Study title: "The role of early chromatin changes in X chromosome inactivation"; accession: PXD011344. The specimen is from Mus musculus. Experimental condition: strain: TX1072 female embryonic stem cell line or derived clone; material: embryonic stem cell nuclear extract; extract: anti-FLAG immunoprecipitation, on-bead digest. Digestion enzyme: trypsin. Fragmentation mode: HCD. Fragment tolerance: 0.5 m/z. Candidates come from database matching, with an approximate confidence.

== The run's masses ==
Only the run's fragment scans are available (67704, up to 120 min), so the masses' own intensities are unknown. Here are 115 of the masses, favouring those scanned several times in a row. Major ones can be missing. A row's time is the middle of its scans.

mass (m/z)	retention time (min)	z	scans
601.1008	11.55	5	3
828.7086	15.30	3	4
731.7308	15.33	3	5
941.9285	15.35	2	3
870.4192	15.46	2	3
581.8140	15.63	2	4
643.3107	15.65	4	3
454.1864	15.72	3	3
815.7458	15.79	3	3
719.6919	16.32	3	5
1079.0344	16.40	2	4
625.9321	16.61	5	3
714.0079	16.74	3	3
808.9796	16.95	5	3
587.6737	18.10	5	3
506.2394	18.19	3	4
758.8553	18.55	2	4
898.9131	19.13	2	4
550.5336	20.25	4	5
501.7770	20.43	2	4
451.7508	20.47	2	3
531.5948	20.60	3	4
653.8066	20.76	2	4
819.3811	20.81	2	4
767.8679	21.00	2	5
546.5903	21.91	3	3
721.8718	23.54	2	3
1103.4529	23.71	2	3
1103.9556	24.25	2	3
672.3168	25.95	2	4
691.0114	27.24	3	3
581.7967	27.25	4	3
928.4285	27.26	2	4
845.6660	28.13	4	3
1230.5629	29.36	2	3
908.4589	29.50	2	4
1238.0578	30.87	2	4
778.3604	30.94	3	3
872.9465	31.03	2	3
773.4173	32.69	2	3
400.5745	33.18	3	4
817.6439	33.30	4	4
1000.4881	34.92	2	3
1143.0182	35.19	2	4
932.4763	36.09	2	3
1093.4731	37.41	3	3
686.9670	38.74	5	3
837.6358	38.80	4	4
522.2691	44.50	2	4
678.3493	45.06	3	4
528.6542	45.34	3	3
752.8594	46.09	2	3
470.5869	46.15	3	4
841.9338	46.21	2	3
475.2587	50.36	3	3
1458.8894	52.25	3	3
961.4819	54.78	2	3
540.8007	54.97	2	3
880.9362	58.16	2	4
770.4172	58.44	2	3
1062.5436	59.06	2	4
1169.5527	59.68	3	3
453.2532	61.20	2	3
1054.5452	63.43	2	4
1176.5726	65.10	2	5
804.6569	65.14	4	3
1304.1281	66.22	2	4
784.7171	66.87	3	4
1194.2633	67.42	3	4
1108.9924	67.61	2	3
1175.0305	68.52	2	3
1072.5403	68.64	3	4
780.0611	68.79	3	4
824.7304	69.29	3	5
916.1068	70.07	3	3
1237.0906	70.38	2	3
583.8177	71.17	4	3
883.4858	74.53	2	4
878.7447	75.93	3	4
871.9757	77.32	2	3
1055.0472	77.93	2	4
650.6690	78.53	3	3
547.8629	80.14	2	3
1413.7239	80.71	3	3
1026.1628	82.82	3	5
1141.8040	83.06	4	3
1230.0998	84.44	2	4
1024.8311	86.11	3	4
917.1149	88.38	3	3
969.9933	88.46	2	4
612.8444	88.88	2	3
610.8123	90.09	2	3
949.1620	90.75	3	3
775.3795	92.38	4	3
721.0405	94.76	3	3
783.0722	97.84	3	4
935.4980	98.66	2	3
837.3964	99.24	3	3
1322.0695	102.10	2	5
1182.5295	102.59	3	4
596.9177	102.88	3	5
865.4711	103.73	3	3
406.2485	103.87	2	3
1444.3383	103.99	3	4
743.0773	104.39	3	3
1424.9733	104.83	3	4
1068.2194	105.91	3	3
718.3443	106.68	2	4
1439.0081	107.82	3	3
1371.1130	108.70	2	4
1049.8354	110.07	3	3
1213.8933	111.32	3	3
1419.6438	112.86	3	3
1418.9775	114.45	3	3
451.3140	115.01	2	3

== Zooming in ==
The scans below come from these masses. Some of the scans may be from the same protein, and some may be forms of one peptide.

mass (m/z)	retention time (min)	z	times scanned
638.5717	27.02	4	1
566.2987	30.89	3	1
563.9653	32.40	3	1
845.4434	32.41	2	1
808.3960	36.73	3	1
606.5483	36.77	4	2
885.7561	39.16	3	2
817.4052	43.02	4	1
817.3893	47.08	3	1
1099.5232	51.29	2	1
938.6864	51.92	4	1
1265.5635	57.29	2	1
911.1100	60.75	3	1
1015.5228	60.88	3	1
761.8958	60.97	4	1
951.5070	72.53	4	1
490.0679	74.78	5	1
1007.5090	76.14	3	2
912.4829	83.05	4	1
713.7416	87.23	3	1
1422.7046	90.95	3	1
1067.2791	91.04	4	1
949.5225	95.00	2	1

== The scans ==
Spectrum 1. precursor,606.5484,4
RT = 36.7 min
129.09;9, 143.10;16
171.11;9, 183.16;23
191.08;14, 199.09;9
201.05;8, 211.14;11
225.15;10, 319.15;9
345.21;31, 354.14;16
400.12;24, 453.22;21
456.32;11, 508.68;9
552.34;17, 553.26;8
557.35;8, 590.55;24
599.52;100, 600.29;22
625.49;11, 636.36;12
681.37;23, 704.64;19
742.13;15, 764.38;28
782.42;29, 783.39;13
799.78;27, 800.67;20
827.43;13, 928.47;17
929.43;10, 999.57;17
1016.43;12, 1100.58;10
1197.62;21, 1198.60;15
Sequence: SHEVVETMCPLPTATTGNVHTAK
ID confidence: 0.99
Assigned peaks:
ion	m/z
y_1-18	129.09
y_2-17	201.05
b_2	225.15
y_3	319.15
b_3	354.14
y_12(3+)	400.12
b_4	453.22
y_4	456.32
b_9(2+)	508.68
b_5	552.34
b_5+i	553.26
b_10(2+)	557.35
y_12-18(2+)	590.55
y_12(2+)	599.52
b_6	681.37
y_14(2+)	704.64
b_7-18	764.38
b_7	782.42
b_7+i	783.39
y_8	827.43
y_9	928.47
y_9+i	929.43
y_10	999.57
b_9	1016.43
y_11	1100.58
y_12	1197.62
y_12+i	1198.60

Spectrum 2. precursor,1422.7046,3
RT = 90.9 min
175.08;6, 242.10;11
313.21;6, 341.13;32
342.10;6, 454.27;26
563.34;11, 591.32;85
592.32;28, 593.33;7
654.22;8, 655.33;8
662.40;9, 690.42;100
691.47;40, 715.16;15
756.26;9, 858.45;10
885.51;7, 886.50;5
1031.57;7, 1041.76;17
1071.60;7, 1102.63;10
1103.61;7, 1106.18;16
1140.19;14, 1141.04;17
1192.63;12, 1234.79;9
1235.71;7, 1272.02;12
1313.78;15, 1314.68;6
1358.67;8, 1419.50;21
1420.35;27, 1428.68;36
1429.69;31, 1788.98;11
Sequence: [Carbamyl]-AQVLHVPAPFPGTPGQASPAAFPSKEPDPPYSVETPYGYR
ID confidence: 0.35
Assigned peaks:
ion	m/z
y_1	175.08
y_5	655.33
y_12(2+)	715.16
y_6	756.26
y_18(2+)	1041.76
y_9	1071.60
y_34(3+)	1192.63
y_22(2+) or y_10	1234.79
y_24(2+) or b_26(2+)	1313.78
b_13	1358.67
b_28(2+)	1419.50
y_12	1428.68
y_12+i	1429.69

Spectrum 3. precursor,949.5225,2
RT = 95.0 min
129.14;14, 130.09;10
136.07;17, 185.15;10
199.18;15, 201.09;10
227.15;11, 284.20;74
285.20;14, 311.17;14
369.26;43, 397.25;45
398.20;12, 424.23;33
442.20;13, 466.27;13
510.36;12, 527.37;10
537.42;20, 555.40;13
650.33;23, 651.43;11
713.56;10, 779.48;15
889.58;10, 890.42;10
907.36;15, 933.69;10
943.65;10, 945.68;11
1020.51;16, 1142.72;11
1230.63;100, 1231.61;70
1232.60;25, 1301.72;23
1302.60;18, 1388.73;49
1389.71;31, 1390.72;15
Sequence: LGLIISAPILQEGMDEAK
ID confidence: 0.99
Assigned peaks:
ion	m/z
y_1-18	129.14
y_2-17	201.09
b_3	284.20
a_4	369.26
b_4	397.25
b_4+i	398.20
b_5	510.36
y_6	650.33
y_6+i	651.43
y_7	779.48
y_8-17	890.42
y_8	907.36
y_9	1020.51
y_11	1230.63
y_11+i	1231.61
y_12	1301.72
y_12+i	1302.60
y_13	1388.73
y_13+i	1389.71

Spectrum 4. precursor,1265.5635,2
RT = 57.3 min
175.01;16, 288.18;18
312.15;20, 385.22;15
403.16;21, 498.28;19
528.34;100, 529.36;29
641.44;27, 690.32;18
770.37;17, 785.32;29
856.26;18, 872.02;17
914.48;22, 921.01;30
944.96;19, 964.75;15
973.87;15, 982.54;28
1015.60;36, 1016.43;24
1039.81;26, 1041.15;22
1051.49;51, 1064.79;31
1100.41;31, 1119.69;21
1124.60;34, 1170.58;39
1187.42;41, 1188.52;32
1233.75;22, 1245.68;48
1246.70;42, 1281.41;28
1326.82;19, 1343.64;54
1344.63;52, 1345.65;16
Sequence: TTEAPCSPGSQQPPS[Phospho]PDELPANVK
ID confidence: 0.98
Assigned peaks:
ion	m/z
a_2	175.01
b_4-18	385.22
b_4	403.16
y_5	528.34
y_5+i	529.36
y_6	641.44
b_7	690.32
y_7	770.37
y_17-98(2+)	872.02
y_17(2+)	921.01
y_18(2+)	964.75
y_9	982.54
y_20-98(2+)	1015.60
y_10-98 or y_21-98(2+)	1051.49
y_20(2+)	1064.79
y_21(2+)	1100.41
b_12	1187.42
b_12+i	1188.52
y_12-98	1245.68
y_12-98+i	1246.70
y_12	1343.64
y_12+i	1344.63

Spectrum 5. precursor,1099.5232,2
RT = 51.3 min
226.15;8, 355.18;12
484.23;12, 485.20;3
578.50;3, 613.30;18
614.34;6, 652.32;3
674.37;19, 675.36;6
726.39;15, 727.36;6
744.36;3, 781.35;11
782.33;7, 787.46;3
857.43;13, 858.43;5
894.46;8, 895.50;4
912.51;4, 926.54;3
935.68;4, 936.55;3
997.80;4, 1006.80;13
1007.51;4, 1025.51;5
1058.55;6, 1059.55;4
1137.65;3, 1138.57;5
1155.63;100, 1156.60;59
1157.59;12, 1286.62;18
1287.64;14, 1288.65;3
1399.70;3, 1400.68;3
Sequence: SVPQEEEIMPPSSLPSNNSR
ID confidence: 0.90
Assigned peaks:
ion	m/z
y_11(2+)	578.50
b_6-18	652.32
y_6	674.37
y_6+i	675.36
b_7-18	781.35
y_7	787.46
y_8-17	857.43
y_8-17+i	858.43
b_8-18	894.46
b_8	912.51
y_18(2+)	1006.80
b_9-18	1025.51
y_10	1058.55
y_10+i	1059.55
y_11-18	1137.65
y_11-17	1138.57
y_11	1155.63
y_11+i	1156.60
y_12	1286.62
y_12+i	1287.64
y_13	1399.70
y_13+i	1400.68

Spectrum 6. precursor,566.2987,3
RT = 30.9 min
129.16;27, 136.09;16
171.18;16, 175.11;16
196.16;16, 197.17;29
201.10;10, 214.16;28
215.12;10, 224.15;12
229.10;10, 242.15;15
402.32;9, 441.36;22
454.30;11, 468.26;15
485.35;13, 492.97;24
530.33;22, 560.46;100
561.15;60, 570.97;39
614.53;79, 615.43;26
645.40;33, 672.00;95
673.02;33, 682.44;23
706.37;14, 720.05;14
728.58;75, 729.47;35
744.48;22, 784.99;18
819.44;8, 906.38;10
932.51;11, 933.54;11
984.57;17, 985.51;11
Sequence: QLLDSGVCHVDKLNR
ID confidence: 0.99
Assigned peaks:
ion	m/z
y_1	175.11
a_2	214.16
b_2-18	224.15
b_2	242.15
y_3	402.32
y_7(2+)	441.36
b_9-18(2+)	468.26
y_8(2+)	492.97
y_4	530.33
precursor-18(3+)	560.46
y_10(2+)	570.97
y_11(2+)	614.53
y_5	645.40
y_12(2+)	672.00
y_13(2+)	728.58
y_6	744.48
y_14(2+)	784.99
y_8	984.57
y_8+i	985.51

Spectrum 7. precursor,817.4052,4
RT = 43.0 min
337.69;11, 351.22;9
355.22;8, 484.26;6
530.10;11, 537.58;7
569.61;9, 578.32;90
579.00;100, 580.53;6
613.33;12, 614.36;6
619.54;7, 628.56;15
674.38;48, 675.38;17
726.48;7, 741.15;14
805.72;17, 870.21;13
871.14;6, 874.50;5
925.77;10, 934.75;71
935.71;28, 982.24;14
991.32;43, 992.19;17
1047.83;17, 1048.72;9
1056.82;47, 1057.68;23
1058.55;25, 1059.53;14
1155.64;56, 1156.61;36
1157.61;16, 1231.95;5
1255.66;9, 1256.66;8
Relative to scan 5, the neutral mass is about 1068.56 Da heavier. Recurring here: that scan's y_6, y_10, y_11 and y_11(2+).
Sequence: VRIEAENEKSVPQEEEIMPPSSLPSNNSR
ID confidence: 0.90
Assigned peaks:
ion	m/z
y_6(2+)	337.69
b_3-18	351.22
y_10(2+)	530.10
b_14(3+)	537.58
y_11(2+)	578.32
b_10(2+)	579.00
b_15(3+)	580.53
b_11(2+)	628.56
y_6	674.38
y_6+i	675.38
b_13(2+)	741.15
b_14(2+)	805.72
b_15(2+)	870.21
y_8	874.50
b_16-18(2+)	925.77
b_16(2+)	934.75
b_17-18(2+)	982.24
b_17(2+)	991.32
b_18(2+) or y_28(3+)	1056.82
y_10	1058.55
y_10+i	1059.53
y_11	1155.64
b_11	1255.66
b_11+i	1256.66

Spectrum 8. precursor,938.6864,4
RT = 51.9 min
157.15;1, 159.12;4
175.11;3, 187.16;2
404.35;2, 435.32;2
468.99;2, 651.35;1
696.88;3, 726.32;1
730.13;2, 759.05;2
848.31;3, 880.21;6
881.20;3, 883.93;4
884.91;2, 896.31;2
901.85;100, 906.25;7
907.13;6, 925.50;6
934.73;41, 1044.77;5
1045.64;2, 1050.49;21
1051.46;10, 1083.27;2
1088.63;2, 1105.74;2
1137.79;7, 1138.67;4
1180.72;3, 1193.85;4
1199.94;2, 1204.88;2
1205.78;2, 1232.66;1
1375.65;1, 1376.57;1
Sequence: RGPGYTSESDHRDELSDWSLAPTEEERESFLR
ID confidence: 0.90
Assigned peaks:
ion	m/z
imm(W)	159.12
y_1	175.11
y_5	651.35
y_11(2+)	696.88
b_8	848.31
y_22(3+)	901.85
y_15(2+)	925.50
b_18(2+)	1044.77
b_10	1050.49
b_10+i	1051.46
y_18(2+)	1083.27
b_19(2+)	1088.63
b_21(2+)	1180.72

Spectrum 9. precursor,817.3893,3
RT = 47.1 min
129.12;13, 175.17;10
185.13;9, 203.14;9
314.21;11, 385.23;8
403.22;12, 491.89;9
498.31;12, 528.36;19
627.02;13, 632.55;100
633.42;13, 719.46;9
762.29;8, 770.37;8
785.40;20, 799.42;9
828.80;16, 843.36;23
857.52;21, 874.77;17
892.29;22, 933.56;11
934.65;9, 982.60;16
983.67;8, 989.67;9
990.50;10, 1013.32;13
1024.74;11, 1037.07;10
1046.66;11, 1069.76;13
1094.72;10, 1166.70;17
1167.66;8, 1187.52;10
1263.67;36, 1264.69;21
Relative to scan 4, this peptide measures about 79.97 Da lighter. Shared peaks include scan 4's b_4, b_12, y_5 and y_9. Shifted by that mass, divided by the ion's charge: scan 4's y_12 to 1263.67, y_20(2+) to 1024.74.
Sequence: TTEAPCSPGSQQPPSPDELPANVK
ID confidence: 0.90
Assigned peaks:
ion	m/z
y_1-18	129.12
a_2	175.17
b_2-18	185.13
b_2	203.14
b_3-18	314.21
b_4-18	385.23
b_4	403.22
y_9(2+)	491.89
y_5	528.36
y_12(2+)	632.55
y_7 or b_8-17	770.37
y_9	982.60
y_9+i	983.67
y_20(2+)	1024.74
b_21-18(2+)	1037.07
y_11	1166.70
y_11+i	1167.66
b_12	1187.52
y_12	1263.67
y_12+i	1264.69

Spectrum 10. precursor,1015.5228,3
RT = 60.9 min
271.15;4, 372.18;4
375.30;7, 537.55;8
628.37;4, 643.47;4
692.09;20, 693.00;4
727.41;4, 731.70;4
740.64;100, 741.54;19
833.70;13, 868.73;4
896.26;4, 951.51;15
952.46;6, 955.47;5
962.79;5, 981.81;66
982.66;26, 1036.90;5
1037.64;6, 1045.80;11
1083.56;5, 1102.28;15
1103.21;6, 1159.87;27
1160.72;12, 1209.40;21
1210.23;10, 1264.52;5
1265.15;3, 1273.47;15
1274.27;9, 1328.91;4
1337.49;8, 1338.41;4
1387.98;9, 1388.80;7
Sequence: AAQTQQVDLQPQAWPPPDTQVRVDTVR
ID confidence: 0.99
Assigned peaks:
ion	m/z
b_3	271.15
b_4	372.18
y_3	375.30
y_9(2+)	537.55
b_6	628.37
y_11(2+)	643.47
y_12(2+)	692.09
y_13(2+)	740.64
y_14(2+)	833.70
b_9	955.47
y_17(2+)	981.81
y_18(2+)	1045.80
b_10	1083.56
y_19(2+)	1102.28
y_20(2+)	1159.87
y_21(2+)	1209.40
y_22(2+)	1273.47
y_23(2+)	1337.49
y_24(2+)	1387.98

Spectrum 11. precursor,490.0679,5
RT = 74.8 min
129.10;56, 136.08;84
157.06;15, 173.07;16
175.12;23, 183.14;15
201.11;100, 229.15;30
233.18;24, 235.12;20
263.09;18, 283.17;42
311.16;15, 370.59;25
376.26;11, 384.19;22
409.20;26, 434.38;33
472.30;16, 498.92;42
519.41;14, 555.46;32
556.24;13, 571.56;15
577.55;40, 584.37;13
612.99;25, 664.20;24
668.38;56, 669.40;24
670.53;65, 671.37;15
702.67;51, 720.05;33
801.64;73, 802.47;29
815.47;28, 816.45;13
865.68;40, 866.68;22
Sequence: LDLDFLKYVDDIEKGHTLRR
ID confidence: 0.99
Assigned peaks:
ion	m/z
imm(Y)	136.08
y_1-18	157.06
y_1	175.12
a_2	201.11
b_2	229.15
y_10(3+)	409.20
y_7(2+)	434.38
y_8(2+)	498.92
y_9(2+)	555.46
y_14(3+)	577.55
y_10(2+)	612.99
y_16(3+)	664.20
b_17(3+)	668.38
y_11(2+)	670.53
y_17(3+)	702.67
y_12(2+)	720.05
y_13(2+)	801.64
y_14(2+)	865.68

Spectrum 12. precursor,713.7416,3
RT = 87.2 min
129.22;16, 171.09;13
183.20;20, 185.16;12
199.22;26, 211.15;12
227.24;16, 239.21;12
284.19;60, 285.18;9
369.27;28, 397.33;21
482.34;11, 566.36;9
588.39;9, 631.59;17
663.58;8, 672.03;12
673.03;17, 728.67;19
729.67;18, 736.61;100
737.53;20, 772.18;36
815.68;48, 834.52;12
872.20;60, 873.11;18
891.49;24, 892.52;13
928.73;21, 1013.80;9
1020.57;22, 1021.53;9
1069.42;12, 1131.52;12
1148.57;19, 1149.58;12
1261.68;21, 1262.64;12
Relative to scan 3, this peptide measures about 241.17 Da heavier. The peaks in common include that scan's b_3 and b_4. Moved by the same mass: that scan's y_6 to 891.49 (y_8 here), y_7 to 1020.57 (y_9 here), y_8 to 1148.57 (y_10 here), y_9 to 1261.68 (y_11 here).
Sequence: LGLIISAPILQEGMDEAKLK
ID confidence: 0.99
Assigned peaks:
ion	m/z
y_1-18	129.22
b_2	171.09
b_4(2+)	199.22
b_3	284.19
a_4	369.27
b_4	397.33
y_5	588.39
y_11(2+)	631.59
y_13(2+)	736.61
y_14(2+)	772.18
y_15(2+)	815.68
y_7	834.52
y_16(2+)	872.20
y_8	891.49
y_8+i	892.52
y_17(2+)	928.73
y_19(2+)	1013.80
y_9	1020.57
y_9+i	1021.53
y_10-17	1131.52
y_10	1148.57
y_10+i	1149.58
y_11	1261.68
y_11+i	1262.64

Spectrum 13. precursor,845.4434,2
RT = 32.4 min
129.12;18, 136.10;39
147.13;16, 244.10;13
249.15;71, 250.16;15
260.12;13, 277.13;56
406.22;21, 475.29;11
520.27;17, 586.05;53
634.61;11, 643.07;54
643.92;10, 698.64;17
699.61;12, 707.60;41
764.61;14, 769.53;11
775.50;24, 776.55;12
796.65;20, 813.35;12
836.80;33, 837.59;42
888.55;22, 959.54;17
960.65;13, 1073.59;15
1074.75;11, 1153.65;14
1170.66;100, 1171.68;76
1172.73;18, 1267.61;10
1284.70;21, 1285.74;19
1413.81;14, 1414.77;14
Sequence: YLENPNALTERELK
ID confidence: 0.99
Assigned peaks:
ion	m/z
y_1-18	129.12
y_1	147.13
a_2	249.15
y_2	260.12
b_2	277.13
b_3	406.22
b_4	520.27
y_10(2+)	586.05
y_11(2+)	643.07
y_12(2+)	707.60
y_6	775.50
y_6+i	776.55
precursor-18(2+)	836.80
y_7	888.55
y_8	959.54
y_8+i	960.65
y_9	1073.59
y_9+i	1074.75
y_10-17	1153.65
y_10	1170.66
y_10+i	1171.68
y_11-17	1267.61
y_11	1284.70
y_11+i	1285.74
y_12	1413.81
y_12+i	1414.77

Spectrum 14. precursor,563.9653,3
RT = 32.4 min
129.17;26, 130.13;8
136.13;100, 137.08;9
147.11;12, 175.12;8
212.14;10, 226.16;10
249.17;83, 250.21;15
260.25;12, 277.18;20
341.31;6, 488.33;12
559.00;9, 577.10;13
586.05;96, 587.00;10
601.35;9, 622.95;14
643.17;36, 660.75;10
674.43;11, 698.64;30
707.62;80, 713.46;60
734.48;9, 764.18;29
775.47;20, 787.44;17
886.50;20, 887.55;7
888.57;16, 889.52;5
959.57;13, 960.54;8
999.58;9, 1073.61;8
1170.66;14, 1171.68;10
The same neutral mass as scan 13, in a different charge state and at about the same time. Shared peaks include scan 13's y_6, y_7, y_8, y_9, y_10, y_10(2+), y_11(2+) and y_12(2+).
Sequence: YLENPNALTERELK
ID confidence: 0.99
Assigned peaks:
ion	m/z
y_1-18	129.17
imm(Y)	136.13
y_1	147.11
a_2	249.17
y_2	260.25
b_2	277.18
y_10-18(2+)	577.10
y_10(2+)	586.05
y_11(2+)	643.17
y_5	674.43
y_12-18(2+)	698.64
y_12(2+)	707.62
y_13(2+)	764.18
y_6	775.47
y_7	888.57
y_7+i	889.52
y_8	959.57
y_8+i	960.54
y_9	1073.61
y_10	1170.66
y_10+i	1171.68

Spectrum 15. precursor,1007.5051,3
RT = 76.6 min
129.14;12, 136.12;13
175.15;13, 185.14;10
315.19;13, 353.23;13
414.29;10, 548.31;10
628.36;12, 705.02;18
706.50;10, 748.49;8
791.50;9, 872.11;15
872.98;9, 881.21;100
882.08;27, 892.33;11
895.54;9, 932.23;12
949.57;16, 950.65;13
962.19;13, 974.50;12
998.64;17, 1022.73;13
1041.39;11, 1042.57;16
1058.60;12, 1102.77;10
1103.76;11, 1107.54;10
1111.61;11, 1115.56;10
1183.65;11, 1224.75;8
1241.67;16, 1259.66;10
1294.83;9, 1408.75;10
Sequence: QSVVPSQSLMTTPPASPQSFGSGSLSINSK selected as M+1
ID confidence: 0.85
Assigned peaks:
ion	m/z
y_1-18	129.14
b_3	315.19
b_4	414.29
y_5	548.31
y_14(2+)	705.02
y_7	748.49
y_18-18(2+)	872.11
y_18(2+)	881.21
y_9	892.33
y_10	949.57
y_12	1183.65
b_12-18	1241.67
b_12	1259.66
y_26-18(2+) or y_13-17	1294.83
y_14	1408.75

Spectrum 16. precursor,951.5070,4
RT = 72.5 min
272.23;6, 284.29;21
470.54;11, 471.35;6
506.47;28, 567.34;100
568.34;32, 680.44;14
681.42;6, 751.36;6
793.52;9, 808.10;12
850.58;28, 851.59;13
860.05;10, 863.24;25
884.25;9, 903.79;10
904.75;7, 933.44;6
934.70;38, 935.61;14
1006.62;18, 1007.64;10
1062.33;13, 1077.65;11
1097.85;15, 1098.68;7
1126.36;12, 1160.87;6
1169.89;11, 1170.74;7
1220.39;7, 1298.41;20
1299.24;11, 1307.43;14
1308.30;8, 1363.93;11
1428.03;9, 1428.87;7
Sequence: RRLEDQAAAPSSGGLGSLTPSAAGSTSSLAGVGLLPPTPR
ID confidence: 0.90
Assigned peaks:
ion	m/z
y_2	272.23
y_5(2+)	284.29
b_9(2+)	506.47
y_5	567.34
y_5+i	568.34
y_6	680.44
y_6+i	681.42
b_24(3+)	751.36
y_7	793.52
y_8	850.58
y_8+i	851.59
b_18(2+)	884.25
b_30(3+)	933.44
b_19(2+)	934.70
y_10	1006.62
y_10+i	1007.64
b_22(2+)	1062.33
y_11	1077.65
b_23(2+)	1097.85
b_24(2+)	1126.36
b_25(2+)	1169.89
b_26(2+)	1220.39
b_28-18(2+)	1298.41
b_28(2+)	1307.43
b_29(2+)	1363.93
b_31(2+)	1428.03

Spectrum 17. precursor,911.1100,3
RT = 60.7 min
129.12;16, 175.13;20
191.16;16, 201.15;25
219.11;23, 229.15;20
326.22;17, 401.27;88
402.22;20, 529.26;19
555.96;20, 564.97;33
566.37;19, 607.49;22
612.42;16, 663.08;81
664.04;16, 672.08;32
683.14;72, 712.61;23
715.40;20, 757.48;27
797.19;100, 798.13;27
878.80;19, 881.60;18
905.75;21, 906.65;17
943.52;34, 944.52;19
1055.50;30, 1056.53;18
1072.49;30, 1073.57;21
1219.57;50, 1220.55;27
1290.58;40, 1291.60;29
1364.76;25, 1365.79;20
Sequence: AFVKDVHEDSITVAFENNWQPER
ID confidence: 0.99
Assigned peaks:
ion	m/z
y_1	175.13
a_2	191.16
b_2-18 or y_3(2+)	201.15
b_2	219.11
y_3	401.27
y_3+i	402.22
y_4	529.26
b_10(2+)	564.97
b_11-18(2+)	612.42
b_12-18(2+)	663.08
b_12(2+)	672.08
b_13-18(2+)	712.61
y_5	715.40
y_7	943.52
y_7+i	944.52
y_8-17	1055.50
y_8-17+i	1056.53
y_8	1072.49
y_8+i	1073.57
y_9	1219.57
y_9+i	1220.55
y_10	1290.58
y_10+i	1291.60

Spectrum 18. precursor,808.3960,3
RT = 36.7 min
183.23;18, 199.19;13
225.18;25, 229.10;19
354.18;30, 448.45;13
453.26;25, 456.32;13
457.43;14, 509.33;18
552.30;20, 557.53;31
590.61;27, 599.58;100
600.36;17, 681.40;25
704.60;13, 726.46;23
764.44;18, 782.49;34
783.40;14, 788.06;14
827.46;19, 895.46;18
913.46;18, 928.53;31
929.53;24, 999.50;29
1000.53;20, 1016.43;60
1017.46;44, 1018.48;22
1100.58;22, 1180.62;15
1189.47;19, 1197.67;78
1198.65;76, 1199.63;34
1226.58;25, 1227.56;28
Same neutral mass as scan 1, at another charge and at about the same time. Recurring here: that scan's y_4, y_8, y_9, y_10, y_11, y_12, y_12(2+) and y_14(2+).
Sequence: SHEVVETMCPLPTATTGNVHTAK
ID confidence: 0.99
Assigned peaks:
ion	m/z
b_2	225.18
b_3	354.18
b_4	453.26
y_4	456.32
b_8(2+)	457.43
b_5	552.30
b_10(2+)	557.53
y_12(2+)	599.58
b_6	681.40
y_14(2+)	704.60
y_7	726.46
b_7-18	764.44
b_7	782.49
b_7+i	783.40
y_8	827.46
b_8-18	895.46
b_8	913.46
y_9	928.53
y_10	999.50
y_10+i	1000.53
b_9	1016.43
b_9+i	1017.46
y_11	1100.58
y_12-17	1180.62
y_12	1197.67
b_11	1226.58

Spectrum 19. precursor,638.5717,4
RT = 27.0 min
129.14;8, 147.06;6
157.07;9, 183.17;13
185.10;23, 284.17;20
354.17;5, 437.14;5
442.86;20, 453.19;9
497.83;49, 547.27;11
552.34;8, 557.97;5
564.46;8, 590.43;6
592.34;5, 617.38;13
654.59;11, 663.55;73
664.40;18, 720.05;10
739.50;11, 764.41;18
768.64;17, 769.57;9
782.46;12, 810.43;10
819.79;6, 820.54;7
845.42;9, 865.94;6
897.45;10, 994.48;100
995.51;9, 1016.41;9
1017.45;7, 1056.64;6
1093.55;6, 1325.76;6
Compared with scan 18, the neutral mass is about 128.09 Da heavier. Recurring here: that scan's b_3, b_4, b_5, b_7 and b_9. Shifted by that mass, divided by the ion's charge: scan 18's y_9 to 1056.64 (y_10 here), y_12 to 1325.76 (y_13 here), y_12(2+) to 663.55 (y_13(2+) here), y_14(2+) to 768.64 (y_15(2+) here).
Sequence: SHEVVETMCPLPTATTGNVHTAKK
ID confidence: 0.90
Assigned peaks:
ion	m/z
y_1-18	129.14
y_1	147.06
b_3	354.17
y_13(3+)	442.86
b_4	453.19
y_16(3+)	547.27
b_5	552.34
y_11(2+)	564.46
y_13-18(2+)	654.59
y_13(2+)	663.55
y_14(2+)	720.05
b_14-18(2+)	739.50
b_7-18	764.41
y_15(2+)	768.64
b_7	782.46
y_16(2+)	819.79
b_9	1016.41
b_9+i	1017.45
y_10	1056.64
y_13	1325.76

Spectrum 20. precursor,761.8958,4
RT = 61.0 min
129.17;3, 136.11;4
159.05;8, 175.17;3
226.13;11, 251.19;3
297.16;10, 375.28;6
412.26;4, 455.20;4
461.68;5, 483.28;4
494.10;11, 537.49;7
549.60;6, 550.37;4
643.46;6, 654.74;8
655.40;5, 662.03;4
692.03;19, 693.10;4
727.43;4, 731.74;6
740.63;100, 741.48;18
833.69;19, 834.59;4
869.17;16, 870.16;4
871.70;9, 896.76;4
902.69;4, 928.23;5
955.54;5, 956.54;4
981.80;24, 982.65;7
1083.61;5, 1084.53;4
Same neutral mass as scan 10, at another charge and at about the same time. Shared peaks include that scan's b_10, y_3, y_9(2+), y_11(2+), y_13(2+), y_14(2+) and y_17(2+).
Sequence: AAQTQQVDLQPQAWPPPDTQVRVDTVR
ID confidence: 0.90
Assigned peaks:
ion	m/z
imm(W)	159.05
y_1	175.17
y_3	375.28
b_5-17	483.28
y_13(3+)	494.10
y_9(2+)	537.49
y_11(2+)	643.46
y_17(3+) or b_12(2+)	654.74
y_13(2+)	740.63
y_14(2+)	833.69
y_15(2+)	869.17
b_16-18(2+)	871.70
y_17(2+)	981.80
b_10	1083.61
b_10+i	1084.53

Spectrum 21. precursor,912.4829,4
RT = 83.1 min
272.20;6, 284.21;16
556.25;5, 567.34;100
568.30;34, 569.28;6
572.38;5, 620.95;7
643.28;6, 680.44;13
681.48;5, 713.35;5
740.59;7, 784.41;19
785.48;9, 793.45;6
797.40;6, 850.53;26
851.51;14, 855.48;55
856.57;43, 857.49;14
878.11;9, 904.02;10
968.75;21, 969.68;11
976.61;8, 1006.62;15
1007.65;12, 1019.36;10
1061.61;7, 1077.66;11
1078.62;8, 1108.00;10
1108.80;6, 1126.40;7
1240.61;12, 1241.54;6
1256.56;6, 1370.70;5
Relative to scan 16, the neutral mass is about 156.10 Da lighter. Recurring here: scan 16's y_2, y_5, y_5(2+), y_6, y_7, y_8, y_10 and y_11.
Sequence: RLEDQAAAPSSGGLGSLTPSAAGSTSSLAGVGLLPPTPR
ID confidence: 0.90
Assigned peaks:
ion	m/z
y_2	272.20
y_5(2+)	284.21
y_5	567.34
y_5+i	568.30
b_13(2+)	620.95
y_6	680.44
y_6+i	681.48
b_6	713.35
b_7	784.41
b_7+i	785.48
y_7	793.45
y_8	850.53
y_8+i	851.51
b_8	855.48
y_21(2+)	968.75
y_10	1006.62
y_10+i	1007.65
y_22(2+) or b_22(2+)	1019.36
y_11	1077.66
y_11+i	1078.62
b_13	1240.61
b_13+i	1241.54

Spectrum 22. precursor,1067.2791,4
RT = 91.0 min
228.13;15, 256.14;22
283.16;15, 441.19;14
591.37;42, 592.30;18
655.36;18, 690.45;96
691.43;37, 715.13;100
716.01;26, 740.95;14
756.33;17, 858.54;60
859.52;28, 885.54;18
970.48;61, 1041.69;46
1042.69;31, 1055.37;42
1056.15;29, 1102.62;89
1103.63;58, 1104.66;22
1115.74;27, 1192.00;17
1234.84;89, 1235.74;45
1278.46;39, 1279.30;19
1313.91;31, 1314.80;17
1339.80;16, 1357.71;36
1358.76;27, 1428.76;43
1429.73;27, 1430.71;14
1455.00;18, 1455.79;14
Sequence: unidentified

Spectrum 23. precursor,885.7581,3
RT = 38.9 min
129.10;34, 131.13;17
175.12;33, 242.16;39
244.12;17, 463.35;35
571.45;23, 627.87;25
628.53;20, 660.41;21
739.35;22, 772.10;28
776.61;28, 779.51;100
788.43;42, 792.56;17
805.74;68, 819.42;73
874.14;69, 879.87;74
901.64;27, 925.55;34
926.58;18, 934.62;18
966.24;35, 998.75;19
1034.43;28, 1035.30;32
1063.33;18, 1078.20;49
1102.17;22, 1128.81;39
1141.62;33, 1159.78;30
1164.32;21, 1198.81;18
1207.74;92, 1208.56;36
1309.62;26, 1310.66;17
Sequence: LQSATSHESMLTDLSEHQEVASVR
ID confidence: 0.99
Assigned peaks:
ion	m/z
y_1	175.12
b_2	242.16
y_8(2+)	463.35
y_10(2+)	571.45
y_11(2+)	627.87
y_6	660.41
y_21(3+)	776.61
y_7	788.43
y_14(2+) or b_15-18(2+)	792.56
y_22(3+)	805.74
precursor-18(3+)	879.87
y_16(2+)	901.64
y_8	925.55
y_8+i	926.58
b_17(2+)	934.62
y_17(2+)	966.24
b_18(2+)	998.75
y_18(2+)	1034.43
b_19(2+)	1063.33
y_19(2+)	1078.20
y_20(2+)	1128.81
y_10	1141.62
y_21(2+)	1164.32
y_22-18(2+)	1198.81
y_22(2+)	1207.74

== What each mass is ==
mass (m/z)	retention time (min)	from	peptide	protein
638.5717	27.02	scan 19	SHEVVETMCPLPTATTGNVHTAKK	Kank2
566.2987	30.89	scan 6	QLLDSGVCHVDKLNR	Kank2
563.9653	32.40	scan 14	YLENPNALTERELK	Kank2
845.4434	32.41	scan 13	YLENPNALTERELK	Kank2
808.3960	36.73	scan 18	SHEVVETMCPLPTATTGNVHTAK	Kank2
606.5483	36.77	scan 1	SHEVVETMCPLPTATTGNVHTAK	Kank2
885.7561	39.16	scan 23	LQSATSHESMLTDLSEHQEVASVR	Dlc1
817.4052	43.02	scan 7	VRIEAENEKSVPQEEEIMPPSSLPSNNSR	Fmr1
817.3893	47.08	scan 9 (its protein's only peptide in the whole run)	TTEAPCSPGSQQPPSPDELPANVK	Scrib (rests on one peptide)
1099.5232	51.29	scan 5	SVPQEEEIMPPSSLPSNNSR	Fmr1
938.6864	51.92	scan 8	RGPGYTSESDHRDELSDWSLAPTEEERESFLR	a variant or close relative of Fmr1
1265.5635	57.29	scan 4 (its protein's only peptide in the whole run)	TTEAPCSPGSQQPPS[Phospho]PDELPANVK	Scrib (rests on one peptide)
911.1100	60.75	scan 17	AFVKDVHEDSITVAFENNWQPER	Fmr1
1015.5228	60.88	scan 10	AAQTQQVDLQPQAWPPPDTQVRVDTVR	Kank2
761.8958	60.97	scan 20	AAQTQQVDLQPQAWPPPDTQVRVDTVR	Kank2
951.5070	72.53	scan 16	RRLEDQAAAPSSGGLGSLTPSAAGSTSSLAGVGLLPPTPR	Kank2
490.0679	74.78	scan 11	LDLDFLKYVDDIEKGHTLRR	Kank2
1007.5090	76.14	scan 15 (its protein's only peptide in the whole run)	QSVVPSQSLMTTPPASPQSFGSGSLSINSK selected as M+1	Epb41 (rests on one peptide)
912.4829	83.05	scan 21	RLEDQAAAPSSGGLGSLTPSAAGSTSSLAGVGLLPPTPR	Kank2
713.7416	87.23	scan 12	LGLIISAPILQEGMDEAKLK	Dlc1
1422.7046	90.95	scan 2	[Carbamyl]-AQVLHVPAPFPGTPGQASPAAFPSKEPDPPYSVETPYGYR (only a guess)	Kank2, if the peptide is right
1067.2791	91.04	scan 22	unassigned	-
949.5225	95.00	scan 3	LGLIISAPILQEGMDEAK	Dlc1

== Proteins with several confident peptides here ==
- Scans 1, 6, 10, 11, 13, 14, 16, 18, 19, 20 and 21: 8 peptides of KN motif and ankyrin repeat domain-containing protein 2 (Kank2, Q8BX02). These scans cover residues 42-61, 133-172, 307-333, 383-406, 596-609 and 677-691 of its 843 residues. Scan 2 may belong here too.
- Scans 3, 12 and 23: 3 peptides of Rho GTPase-activating protein 7 (Dlc1, Q9R0Z9). These scans cover residues 135-158 and 255-274 of its 1092 residues.
- Scans 5, 7, 8 and 17: 4 peptides of Fragile X messenger ribonucleoprotein 1 (Fmr1, P35922) or of its close relatives.